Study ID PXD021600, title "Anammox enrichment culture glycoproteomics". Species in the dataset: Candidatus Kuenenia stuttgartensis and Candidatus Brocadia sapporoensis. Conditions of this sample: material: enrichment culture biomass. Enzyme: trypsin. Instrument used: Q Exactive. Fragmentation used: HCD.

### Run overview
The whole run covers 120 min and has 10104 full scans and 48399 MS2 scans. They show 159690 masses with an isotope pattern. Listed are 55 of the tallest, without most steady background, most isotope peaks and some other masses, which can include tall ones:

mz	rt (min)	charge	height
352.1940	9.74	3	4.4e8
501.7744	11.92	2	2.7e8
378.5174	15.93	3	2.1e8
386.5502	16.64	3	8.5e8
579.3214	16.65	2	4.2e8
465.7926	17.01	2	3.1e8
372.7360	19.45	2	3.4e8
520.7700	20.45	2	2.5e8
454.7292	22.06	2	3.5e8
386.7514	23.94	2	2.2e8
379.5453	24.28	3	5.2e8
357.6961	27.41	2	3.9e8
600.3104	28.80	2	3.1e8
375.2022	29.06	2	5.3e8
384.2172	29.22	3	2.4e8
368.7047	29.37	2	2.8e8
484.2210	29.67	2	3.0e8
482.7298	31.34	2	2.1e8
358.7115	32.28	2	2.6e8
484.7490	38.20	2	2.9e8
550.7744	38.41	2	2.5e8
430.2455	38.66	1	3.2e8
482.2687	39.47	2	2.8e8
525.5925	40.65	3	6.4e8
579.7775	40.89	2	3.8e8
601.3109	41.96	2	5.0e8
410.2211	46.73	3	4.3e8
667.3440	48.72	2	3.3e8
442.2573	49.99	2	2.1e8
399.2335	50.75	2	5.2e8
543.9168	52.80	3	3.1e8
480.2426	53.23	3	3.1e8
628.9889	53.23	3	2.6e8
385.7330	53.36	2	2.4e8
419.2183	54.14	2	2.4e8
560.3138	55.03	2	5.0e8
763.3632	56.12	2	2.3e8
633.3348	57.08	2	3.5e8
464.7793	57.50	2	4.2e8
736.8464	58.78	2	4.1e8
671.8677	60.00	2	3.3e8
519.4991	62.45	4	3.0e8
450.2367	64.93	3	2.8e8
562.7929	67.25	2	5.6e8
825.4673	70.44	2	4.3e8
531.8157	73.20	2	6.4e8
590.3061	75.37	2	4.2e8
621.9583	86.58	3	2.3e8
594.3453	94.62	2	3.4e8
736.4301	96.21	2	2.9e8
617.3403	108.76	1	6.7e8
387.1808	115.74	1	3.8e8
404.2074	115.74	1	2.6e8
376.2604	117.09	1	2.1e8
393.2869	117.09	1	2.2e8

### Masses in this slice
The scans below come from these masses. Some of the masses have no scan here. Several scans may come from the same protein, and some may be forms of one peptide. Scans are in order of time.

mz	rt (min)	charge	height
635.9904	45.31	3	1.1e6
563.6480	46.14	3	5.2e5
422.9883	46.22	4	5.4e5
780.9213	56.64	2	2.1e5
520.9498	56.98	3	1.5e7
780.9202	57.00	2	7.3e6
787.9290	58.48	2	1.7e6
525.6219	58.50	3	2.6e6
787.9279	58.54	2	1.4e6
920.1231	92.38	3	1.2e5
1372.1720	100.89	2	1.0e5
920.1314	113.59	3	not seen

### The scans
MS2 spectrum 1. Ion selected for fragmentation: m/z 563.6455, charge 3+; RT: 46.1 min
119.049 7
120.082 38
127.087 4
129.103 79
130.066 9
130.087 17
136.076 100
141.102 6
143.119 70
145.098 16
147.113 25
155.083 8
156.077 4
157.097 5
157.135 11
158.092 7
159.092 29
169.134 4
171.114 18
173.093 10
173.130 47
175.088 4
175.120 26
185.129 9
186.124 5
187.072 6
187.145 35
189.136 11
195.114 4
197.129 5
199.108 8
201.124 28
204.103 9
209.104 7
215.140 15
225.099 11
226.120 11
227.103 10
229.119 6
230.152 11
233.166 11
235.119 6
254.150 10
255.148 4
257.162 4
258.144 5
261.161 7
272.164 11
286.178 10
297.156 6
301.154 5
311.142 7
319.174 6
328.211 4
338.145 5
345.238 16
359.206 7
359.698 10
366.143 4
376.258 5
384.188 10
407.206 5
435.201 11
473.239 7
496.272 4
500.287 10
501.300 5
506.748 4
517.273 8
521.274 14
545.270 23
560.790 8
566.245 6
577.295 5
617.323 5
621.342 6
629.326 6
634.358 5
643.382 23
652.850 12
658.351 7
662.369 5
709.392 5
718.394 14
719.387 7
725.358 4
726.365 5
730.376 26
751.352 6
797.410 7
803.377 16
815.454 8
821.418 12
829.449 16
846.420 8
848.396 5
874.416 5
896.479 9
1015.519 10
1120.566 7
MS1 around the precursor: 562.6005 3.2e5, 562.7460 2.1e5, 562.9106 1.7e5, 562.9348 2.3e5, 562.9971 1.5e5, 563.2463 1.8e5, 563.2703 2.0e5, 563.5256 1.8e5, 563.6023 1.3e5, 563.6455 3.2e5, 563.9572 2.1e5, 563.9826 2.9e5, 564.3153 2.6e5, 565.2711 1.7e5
Peptide candidates:
* GITIAISHVEYETKK: secure
Annotation:
y1-H2O 129.10
y1-NH3 130.09
imm. Y 136.08
a2 143.12
y1 147.11
b2 171.11
b3-H2O 254.15
b3 272.16
internal TIA 286.18
y3 376.26
y8++ 517.27
y9++ 560.79
y11++ 652.85
y12++ 709.39
y6 797.41
y7 896.48
y8-H2O 1015.52
y9 1120.57

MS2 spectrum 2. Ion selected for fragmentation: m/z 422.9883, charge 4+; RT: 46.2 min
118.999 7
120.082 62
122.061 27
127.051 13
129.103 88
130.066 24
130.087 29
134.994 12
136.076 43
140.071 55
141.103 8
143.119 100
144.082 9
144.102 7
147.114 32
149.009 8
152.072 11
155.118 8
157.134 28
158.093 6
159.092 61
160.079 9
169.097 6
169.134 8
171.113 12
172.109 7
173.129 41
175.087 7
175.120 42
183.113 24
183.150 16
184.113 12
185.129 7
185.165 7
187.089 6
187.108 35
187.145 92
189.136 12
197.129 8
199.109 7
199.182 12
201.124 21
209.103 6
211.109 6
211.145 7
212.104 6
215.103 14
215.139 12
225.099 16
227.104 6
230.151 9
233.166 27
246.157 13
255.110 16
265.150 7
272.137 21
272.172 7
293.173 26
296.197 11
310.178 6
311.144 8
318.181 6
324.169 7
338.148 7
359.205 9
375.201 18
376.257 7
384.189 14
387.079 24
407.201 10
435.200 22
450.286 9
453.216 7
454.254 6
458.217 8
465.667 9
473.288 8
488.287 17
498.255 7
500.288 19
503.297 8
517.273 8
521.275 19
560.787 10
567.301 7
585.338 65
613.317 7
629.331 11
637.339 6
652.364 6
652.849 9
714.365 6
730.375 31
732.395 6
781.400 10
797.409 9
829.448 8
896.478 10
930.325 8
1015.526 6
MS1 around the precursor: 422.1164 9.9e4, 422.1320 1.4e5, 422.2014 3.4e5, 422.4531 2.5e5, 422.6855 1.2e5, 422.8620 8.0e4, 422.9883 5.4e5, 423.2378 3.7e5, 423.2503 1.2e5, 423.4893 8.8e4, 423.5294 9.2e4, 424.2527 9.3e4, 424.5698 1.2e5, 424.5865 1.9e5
The same neutral mass as scan 1, in a different charge state and at about the same time. Shared peaks include that scan's b2, y1, y3, y6, y7, y8++, y9++ and y11++.
Peptide candidates:
* GITIAISHVEYETKK: secure
Annotation:
y1-H2O 129.10
y1-NH3 130.09
imm. Y 136.08
a2 143.12
y1 147.11
b2 171.11
y3 376.26
y8++ 517.27
y9++ 560.79
y11++ 652.85
y6 797.41
y7 896.48
y8-H2O 1015.53

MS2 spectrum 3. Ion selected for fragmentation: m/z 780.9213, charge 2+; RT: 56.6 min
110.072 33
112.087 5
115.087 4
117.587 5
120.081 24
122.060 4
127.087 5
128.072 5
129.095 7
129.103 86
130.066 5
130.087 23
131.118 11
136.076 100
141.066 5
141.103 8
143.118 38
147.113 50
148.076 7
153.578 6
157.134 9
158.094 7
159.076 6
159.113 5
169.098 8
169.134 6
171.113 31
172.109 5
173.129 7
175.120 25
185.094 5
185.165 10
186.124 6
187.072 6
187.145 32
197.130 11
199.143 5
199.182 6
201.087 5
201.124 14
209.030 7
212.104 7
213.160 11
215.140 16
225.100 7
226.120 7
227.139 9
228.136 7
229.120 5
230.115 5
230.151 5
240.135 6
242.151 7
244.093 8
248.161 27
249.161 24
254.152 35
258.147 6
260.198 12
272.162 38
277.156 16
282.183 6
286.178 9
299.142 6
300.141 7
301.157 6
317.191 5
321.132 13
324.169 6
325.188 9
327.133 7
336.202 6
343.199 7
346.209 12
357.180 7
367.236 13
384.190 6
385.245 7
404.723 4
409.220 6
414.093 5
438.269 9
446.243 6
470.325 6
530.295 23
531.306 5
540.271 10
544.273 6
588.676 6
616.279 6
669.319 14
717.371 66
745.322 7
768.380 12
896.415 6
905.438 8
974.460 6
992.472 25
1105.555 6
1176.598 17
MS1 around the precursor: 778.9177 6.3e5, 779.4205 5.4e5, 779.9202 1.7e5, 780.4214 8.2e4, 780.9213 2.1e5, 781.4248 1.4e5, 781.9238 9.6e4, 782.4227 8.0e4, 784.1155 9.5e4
Against scan 1, this peptide measures about 128.09 Da lighter. Shared peaks include scan 1's b2, b3 and y1. Moved by the same mass: scan 1's y7 to 768.38 (y6 here), y9 to 992.47 (y8 here).
Peptide candidates:
* GITIAISHVEYETK: secure
Annotation:
imm. H 110.07
y1-H2O 129.10
y1-NH3 130.09
imm. Y 136.08
a2 143.12
y1 147.11
b2 171.11
y2-H2O 230.15
y2 248.16
b3-H2O 254.15
b3 272.16
internal TIA 286.18
internal SHV 324.17
b4-H2O 367.24
b4 385.25
internal AISH 409.22
b5-H2O 438.27
y4 540.27
y9-H2O++ 544.27
y6 768.38
y7 905.44
y8-H2O 974.46
y8 992.47
y9 1105.56
y10 1176.60

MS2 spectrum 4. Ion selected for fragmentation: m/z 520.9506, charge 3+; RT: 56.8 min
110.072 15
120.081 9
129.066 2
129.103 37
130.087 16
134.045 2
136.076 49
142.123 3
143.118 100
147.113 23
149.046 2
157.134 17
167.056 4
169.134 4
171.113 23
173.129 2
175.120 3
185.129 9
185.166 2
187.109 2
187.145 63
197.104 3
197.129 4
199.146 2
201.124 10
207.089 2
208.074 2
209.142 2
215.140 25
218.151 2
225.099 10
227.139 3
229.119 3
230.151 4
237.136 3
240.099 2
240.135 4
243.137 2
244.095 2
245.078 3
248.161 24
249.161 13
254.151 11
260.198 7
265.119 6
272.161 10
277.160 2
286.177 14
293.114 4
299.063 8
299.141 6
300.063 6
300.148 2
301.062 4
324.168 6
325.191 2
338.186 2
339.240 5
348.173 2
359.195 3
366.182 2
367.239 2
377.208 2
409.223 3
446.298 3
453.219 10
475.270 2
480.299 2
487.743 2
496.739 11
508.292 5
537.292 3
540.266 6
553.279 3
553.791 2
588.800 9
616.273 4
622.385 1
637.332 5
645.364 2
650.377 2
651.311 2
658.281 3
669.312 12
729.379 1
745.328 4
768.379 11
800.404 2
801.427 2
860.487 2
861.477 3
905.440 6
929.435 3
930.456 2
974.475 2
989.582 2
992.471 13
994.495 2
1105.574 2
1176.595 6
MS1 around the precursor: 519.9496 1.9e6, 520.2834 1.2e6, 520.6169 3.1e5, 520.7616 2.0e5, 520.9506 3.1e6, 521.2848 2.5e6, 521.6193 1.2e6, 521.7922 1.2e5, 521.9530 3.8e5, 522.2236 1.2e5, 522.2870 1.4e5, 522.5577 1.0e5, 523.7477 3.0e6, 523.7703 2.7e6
Same neutral mass as scan 3, at another charge and at about the same time. Shared peaks include that scan's b3, y1, y2, y4, y6, y7, y8 and y10.
Peptide candidates:
* GITIAISHVEYETK: secure
Annotation:
imm. H 110.07
y1-H2O 129.10
y1-NH3 130.09
imm. Y 136.08
a2 143.12
y1 147.11
internal IA-CO 157.13
b2 171.11
internal IS-CO 173.13
internal IA 185.13
internal IT-CO 187.15
internal SH-CO 197.10
internal IT-H2O 197.13
internal IS 201.12
internal SH-H2O 207.09
internal HV-CO 209.14
internal IT 215.14
internal SH 225.10
internal VE 229.12
y2-H2O 230.15
internal HV 237.14
y2 248.16
b3-H2O 254.15
internal EY-CO 265.12
b3 272.16
internal TIA 286.18
internal EY 293.11
internal SHV 324.17
internal ISH 338.19
y3-H2O 359.20
b4-H2O 367.24
y3 377.21
internal AISH 409.22
y7++ 453.22
y8++ 496.74
y4 540.27
y9++ 553.28
y10++ 588.80
y5 669.31
y6 768.38
y7 905.44
y8 992.47
y10 1176.60

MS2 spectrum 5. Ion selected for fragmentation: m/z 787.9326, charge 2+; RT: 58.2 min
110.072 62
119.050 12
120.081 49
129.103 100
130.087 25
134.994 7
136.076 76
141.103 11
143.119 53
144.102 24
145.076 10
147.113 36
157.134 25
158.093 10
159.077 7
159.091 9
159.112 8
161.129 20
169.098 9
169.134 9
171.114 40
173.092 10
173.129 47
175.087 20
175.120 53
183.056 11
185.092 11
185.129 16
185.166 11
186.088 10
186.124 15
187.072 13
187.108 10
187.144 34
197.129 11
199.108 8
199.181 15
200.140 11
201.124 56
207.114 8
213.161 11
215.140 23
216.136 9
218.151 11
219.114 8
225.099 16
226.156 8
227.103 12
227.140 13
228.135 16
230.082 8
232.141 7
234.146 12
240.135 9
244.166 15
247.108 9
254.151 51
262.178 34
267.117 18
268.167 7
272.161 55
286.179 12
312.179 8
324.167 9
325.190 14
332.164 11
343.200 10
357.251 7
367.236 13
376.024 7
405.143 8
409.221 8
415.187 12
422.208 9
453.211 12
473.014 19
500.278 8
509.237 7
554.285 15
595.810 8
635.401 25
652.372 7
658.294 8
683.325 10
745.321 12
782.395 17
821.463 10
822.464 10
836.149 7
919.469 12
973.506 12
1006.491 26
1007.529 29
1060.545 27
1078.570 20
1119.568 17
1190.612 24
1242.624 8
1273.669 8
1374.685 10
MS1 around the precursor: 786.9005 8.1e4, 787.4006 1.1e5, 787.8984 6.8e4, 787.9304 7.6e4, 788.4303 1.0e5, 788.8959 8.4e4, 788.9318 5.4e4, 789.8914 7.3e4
Against scan 4, the neutral mass is about 14.02 Da heavier. Shared peaks include that scan's b2 and b3. Moved by the same mass: that scan's y1 to 161.13, y2 to 262.18, y4 to 554.29, y5 to 683.33, y6 to 782.40.
Peptide candidates:
* GITIAISHVEYETK[Methyl]: uncertain
Annotation:
imm. H 110.07
imm. Y 136.08
a2 143.12
y1-NH3 144.10
y1 161.13
b2 171.11
a3 244.17
b3-H2O 254.15
y2 262.18
internal TIA-H2O 268.17
b3 272.16
internal TIA 286.18
internal SHV 324.17
b4-H2O 367.24
internal AISH 409.22
internal SHVE 453.21
y4 554.29
y10++ 595.81
y5 683.33
y6 782.40
y7 919.47
y8 1006.49
y9 1119.57
y10 1190.61

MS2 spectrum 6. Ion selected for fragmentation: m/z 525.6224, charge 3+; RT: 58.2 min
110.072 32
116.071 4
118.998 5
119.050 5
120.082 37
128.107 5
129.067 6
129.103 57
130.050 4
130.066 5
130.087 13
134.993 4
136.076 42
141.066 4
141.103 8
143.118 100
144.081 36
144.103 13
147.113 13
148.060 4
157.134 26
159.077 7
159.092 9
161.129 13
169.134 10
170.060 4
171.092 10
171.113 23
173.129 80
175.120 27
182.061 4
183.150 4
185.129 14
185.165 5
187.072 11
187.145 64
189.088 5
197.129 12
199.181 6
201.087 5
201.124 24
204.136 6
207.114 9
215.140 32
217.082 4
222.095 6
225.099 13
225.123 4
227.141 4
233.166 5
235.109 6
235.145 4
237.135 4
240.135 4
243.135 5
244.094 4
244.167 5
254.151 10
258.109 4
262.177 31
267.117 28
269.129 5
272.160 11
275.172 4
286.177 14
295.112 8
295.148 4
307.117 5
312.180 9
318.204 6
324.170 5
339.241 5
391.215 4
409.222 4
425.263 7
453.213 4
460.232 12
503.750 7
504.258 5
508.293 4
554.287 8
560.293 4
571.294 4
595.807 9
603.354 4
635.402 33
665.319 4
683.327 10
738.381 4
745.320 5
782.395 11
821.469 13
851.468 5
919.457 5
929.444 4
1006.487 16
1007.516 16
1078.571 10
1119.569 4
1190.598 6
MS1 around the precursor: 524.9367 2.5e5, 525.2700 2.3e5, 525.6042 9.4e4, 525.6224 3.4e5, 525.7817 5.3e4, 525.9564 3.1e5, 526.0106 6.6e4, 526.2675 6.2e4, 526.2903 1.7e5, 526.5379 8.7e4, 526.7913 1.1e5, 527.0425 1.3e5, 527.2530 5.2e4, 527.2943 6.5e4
Relative to scan 4, the neutral mass is about 14.02 Da heavier. Recurring here: scan 4's b2 and b3. Moved by the same mass: scan 4's y1 to 161.13, y2 to 262.18, y3 to 391.22, y4 to 554.29, y5 to 683.33.
Peptide candidates:
* GITIAISHVEYETK[Methyl]: favoured
Annotation:
imm. H 110.07
imm. Y 136.08
a2 143.12
y1-NH3 144.10
y1 161.13
b2 171.11
a3 244.17
b3-H2O 254.15
y2 262.18
y4-NH3++ 269.13
b3 272.16
internal TIA 286.18
internal SHV 324.17
y3 391.22
internal AISH 409.22
internal SHVE 453.21
y7++ 460.23
y8++ 503.75
y4 554.29
y9++ 560.29
y10++ 595.81
y5-H2O 665.32
y5 683.33
y6 782.40
y7 919.46
y8 1006.49
y9 1119.57
y10 1190.60

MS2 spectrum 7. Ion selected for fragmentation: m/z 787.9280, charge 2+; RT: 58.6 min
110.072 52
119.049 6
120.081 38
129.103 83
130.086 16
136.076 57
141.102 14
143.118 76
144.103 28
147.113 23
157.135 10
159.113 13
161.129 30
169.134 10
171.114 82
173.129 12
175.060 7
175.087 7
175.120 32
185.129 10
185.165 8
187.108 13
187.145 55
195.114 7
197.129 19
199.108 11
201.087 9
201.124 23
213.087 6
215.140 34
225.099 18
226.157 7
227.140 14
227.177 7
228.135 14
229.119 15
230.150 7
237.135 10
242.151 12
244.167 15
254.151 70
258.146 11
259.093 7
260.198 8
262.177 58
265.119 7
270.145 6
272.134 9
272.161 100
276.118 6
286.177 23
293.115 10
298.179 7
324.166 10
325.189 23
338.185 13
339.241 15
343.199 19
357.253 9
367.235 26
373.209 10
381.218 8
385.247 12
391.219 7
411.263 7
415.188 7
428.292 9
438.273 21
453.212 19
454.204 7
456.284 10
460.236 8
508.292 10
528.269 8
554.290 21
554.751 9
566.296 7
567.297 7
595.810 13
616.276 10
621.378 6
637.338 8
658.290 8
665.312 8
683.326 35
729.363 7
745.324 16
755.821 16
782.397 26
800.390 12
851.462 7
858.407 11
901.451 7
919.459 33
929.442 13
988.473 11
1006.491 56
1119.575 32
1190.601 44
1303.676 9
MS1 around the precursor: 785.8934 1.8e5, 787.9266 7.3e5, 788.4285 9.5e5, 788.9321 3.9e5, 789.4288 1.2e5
Compared with scan 4, this peptide measures about 14.01 Da heavier. The peaks in common include scan 4's b2 and b3. Moved by the same mass: scan 4's y1 to 161.13, y2 to 262.18, y3 to 391.22, y4 to 554.29, y5 to 683.33.
Peptide candidates:
* GITIAISHVEYETK[Methyl]: favoured
* GITIAISHVEYE[Methyl]TK: outside chance
Annotation under the best match:
imm. H 110.07
imm. Y 136.08
a2 143.12
y1-NH3 144.10
internal IA-CO 157.14
y1 161.13
b2 171.11
internal IS-CO 173.13
internal IA 185.13
internal IT-CO 187.15
internal IT-H2O 197.13
internal IS 201.12
internal IT 215.14
internal SH 225.10
internal VE 229.12
internal HV 237.14
a3 244.17
b3-H2O 254.15
y2 262.18
internal EY-CO 265.12
b3 272.16
internal TIA 286.18
internal EY 293.12
internal SHV 324.17
internal ISH 338.19
a4 357.25
b4-H2O 367.24
y3-H2O 373.21
b4 385.25
y3 391.22
a5 428.29
b5-H2O 438.27
internal SHVE 453.21
b5 456.28
y7++ 460.24
y4 554.29
y10++ 595.81
y5-H2O 665.31
y5 683.33
y6 782.40
y7-H2O 901.45
y7 919.46
y8-H2O 988.47
y8 1006.49
y9 1119.58
y10 1190.60

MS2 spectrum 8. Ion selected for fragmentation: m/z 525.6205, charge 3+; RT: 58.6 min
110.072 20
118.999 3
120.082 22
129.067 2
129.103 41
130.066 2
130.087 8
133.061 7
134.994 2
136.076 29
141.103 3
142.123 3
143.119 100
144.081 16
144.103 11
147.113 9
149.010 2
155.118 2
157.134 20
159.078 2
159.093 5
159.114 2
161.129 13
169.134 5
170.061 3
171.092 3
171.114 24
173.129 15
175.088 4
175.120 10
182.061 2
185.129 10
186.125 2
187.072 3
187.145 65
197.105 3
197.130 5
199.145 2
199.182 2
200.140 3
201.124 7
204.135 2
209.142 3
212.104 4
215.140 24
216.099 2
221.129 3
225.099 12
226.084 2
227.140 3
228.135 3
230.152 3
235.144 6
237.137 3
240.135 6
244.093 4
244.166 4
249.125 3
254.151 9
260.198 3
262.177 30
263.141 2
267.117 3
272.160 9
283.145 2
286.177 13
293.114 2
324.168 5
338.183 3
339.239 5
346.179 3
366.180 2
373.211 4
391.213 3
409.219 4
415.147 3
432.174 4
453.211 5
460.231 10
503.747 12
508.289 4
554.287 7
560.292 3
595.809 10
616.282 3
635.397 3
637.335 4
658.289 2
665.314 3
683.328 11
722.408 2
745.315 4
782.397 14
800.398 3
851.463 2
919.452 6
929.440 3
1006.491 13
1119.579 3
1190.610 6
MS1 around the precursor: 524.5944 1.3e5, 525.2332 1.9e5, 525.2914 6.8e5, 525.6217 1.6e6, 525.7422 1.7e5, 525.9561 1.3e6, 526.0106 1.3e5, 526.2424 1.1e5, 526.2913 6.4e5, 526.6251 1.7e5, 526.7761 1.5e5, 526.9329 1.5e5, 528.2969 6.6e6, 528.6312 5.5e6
Relative to scan 4, the neutral mass is about 14.01 Da heavier. The peaks in common include scan 4's b2 and b3. Shifted by that mass: that scan's y1 to 161.13, y2 to 262.18, y4 to 554.29, y5 to 683.33, y6 to 782.40.
Peptide candidates:
* GITIAISHVEYETK[Methyl]: favoured
* GITIAISHVEYE[Methyl]TK: outside chance
Annotation under the best match:
imm. H 110.07
imm. Y 136.08
a2 143.12
y1-NH3 144.10
internal IA-CO 157.13
y1 161.13
b2 171.11
internal IS-CO 173.13
internal IA 185.13
internal IT-CO 187.15
internal SH-CO 197.11
internal IT-H2O 197.13
internal IS 201.12
internal HV-CO 209.14
internal IT 215.14
internal SH 225.10
internal HV 237.14
a3 244.17
b3-H2O 254.15
y2 262.18
b3 272.16
internal TIA 286.18
internal EY 293.11
internal SHV 324.17
internal ISH 338.18
internal HVE 366.18
y3-H2O 373.21
internal AISH 409.22
internal SHVE 453.21
y7++ 460.23
y8++ 503.75
y4 554.29
y9++ 560.29
y10++ 595.81
y5-H2O 665.31
y5 683.33
y6 782.40
y7 919.45
y8 1006.49
y9 1119.58
y10 1190.61

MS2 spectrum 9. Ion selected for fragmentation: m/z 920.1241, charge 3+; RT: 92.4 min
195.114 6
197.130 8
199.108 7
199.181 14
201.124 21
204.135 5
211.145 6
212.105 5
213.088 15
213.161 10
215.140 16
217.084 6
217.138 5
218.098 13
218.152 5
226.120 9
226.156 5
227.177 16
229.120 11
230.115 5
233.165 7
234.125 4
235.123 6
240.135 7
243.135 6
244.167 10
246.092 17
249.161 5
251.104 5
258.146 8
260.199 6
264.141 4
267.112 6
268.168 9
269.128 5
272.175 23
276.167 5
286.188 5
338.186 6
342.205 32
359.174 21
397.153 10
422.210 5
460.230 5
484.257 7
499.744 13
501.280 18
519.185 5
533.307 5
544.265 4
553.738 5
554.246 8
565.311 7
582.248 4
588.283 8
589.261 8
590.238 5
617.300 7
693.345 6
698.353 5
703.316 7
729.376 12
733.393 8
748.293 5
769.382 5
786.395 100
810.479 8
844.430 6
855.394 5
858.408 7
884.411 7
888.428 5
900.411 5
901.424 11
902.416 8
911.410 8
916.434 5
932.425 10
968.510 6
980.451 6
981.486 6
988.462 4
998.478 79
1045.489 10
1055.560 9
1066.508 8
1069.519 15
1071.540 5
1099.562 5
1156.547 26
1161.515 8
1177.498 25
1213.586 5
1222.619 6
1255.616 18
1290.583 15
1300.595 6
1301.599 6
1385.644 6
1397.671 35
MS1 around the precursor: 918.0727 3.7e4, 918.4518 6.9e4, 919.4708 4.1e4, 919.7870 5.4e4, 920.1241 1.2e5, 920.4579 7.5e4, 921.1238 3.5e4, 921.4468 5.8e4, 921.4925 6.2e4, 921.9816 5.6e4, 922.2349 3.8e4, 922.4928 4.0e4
Peptide candidates:
* NMITGAAQM[Oxidation]DGAILVVSAPDGPMPQTR selected as M+1: secure
Annotation:
internal IT-H2O 197.13
internal IL-CO 199.18
internal QT-H2O 212.11
internal PD 213.09
internal LV 213.16
internal IT 215.14
a2 218.10
internal PQ 226.12
internal IL 227.18
internal QT 230.12
internal VSA-H2O 240.14
b2 246.09
internal VSA 258.15
y2 276.17
b3 359.17
y4-NH3 484.26
y9++ 499.74
y4 501.28
b6 588.28
y6 729.38
y7 786.40
y8 901.42
y9 998.48
y10 1069.52
y11 1156.55
b12 1177.50
y12 1255.62
b13 1290.58

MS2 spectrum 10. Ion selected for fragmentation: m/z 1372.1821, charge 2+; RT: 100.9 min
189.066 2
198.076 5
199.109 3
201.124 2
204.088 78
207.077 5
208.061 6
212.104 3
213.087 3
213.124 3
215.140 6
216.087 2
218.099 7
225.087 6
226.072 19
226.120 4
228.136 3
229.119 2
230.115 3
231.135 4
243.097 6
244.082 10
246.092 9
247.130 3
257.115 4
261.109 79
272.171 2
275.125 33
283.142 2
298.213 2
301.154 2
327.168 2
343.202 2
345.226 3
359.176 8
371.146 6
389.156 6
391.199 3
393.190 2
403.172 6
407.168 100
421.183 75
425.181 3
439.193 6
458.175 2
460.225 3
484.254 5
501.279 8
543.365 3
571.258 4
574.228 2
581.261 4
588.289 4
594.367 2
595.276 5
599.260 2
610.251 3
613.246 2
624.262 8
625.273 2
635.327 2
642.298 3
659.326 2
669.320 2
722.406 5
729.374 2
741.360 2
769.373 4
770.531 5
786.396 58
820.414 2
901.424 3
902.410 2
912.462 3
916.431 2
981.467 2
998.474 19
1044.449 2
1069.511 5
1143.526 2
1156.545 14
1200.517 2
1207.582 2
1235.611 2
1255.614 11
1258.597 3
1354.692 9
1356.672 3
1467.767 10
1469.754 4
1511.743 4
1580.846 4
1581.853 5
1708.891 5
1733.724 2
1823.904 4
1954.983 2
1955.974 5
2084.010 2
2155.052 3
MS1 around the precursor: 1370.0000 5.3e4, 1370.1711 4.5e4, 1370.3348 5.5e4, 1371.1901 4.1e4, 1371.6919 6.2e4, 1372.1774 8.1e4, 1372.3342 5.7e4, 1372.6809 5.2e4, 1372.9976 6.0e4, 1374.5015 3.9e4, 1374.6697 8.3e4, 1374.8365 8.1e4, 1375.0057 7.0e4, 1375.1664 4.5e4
Peptide candidates:
* NMITGAAQMDGAILVVSAPDGPMPQTR selected as M+2: probable
* NMITGAAQ[Deamidated]MDGAILVVSAPDGPMPQTR selected as M+1: outside chance
Annotation under the best match:
internal TGA-H2O 212.10
a2 218.10
internal TGA 230.12
b2 246.09
internal AIL 298.21
internal TGAA 301.15
internal PQT 327.17
internal ITGA 343.20
b3 359.18
b4 460.23
y4-NH3 484.25
y4 501.28
b6-NH3 571.26
b6 588.29
b7-NH3 642.30
b7 659.33
y6 729.37
b8-H2O 769.37
y7 786.40
y8 901.42
y18++ 912.46
y9 998.47
y10 1069.51
y11 1156.55
y12 1255.61
y13 1354.69
y14 1467.77
y15 1580.85
y15 M+1 1581.85
y17 1708.89
y19 1954.98
b20 1955.97

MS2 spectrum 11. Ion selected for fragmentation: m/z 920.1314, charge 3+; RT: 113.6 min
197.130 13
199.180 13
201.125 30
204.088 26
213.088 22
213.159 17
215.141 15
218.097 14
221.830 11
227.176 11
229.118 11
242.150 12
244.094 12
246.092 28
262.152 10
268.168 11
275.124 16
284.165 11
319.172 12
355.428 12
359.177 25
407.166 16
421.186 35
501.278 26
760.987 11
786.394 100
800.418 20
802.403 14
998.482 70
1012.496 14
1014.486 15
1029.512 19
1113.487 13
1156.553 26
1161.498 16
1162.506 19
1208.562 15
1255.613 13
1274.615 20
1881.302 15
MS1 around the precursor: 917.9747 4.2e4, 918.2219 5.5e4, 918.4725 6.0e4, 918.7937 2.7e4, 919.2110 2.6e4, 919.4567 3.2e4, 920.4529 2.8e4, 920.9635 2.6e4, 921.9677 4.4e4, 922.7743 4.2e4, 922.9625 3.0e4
Peptide candidates:
* NMITGAAQM[Oxidation]DGAILVVSAPDGPMPQTR selected as M+1: probable
Annotation:
a2 218.10
internal GAI 242.15
internal DGA 244.09
b2 246.09
b3 359.18
y4 501.28
y7 786.39
y9 998.48
y11 1156.55
y12 1255.61

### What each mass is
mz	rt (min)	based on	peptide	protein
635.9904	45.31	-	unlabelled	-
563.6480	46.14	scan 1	GITIAISHVEYETKK	tufA
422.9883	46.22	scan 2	GITIAISHVEYETKK	tufA
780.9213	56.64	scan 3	GITIAISHVEYETK	tufA
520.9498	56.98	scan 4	GITIAISHVEYETK	tufA
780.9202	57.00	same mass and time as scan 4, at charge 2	GITIAISHVEYETK	tufA
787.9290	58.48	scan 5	GITIAISHVEYETK[Methyl] (uncertain)	tufA, if the peptide is right
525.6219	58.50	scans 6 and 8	GITIAISHVEYETK[Methyl] (uncertain)	tufA, if the peptide is right
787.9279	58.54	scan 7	GITIAISHVEYETK[Methyl] (uncertain)	tufA, if the peptide is right
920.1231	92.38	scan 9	NMITGAAQM[Oxidation]DGAILVVSAPDGPMPQTR selected as M+1	tufA
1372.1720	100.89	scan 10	NMITGAAQMDGAILVVSAPDGPMPQTR selected as M+2	tufA
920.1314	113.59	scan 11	NMITGAAQM[Oxidation]DGAILVVSAPDGPMPQTR selected as M+1	tufA

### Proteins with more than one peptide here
- Scans 1, 2, 3, 4, 9, 10 and 11: 3 peptides of Elongation factor Tu (tufA, Q1Q123, Kuenenia stuttgartiensis). These scans cover residues 60-74 and 91-117 of its 400 residues. Scans 5, 6, 7 and 8 may belong here too.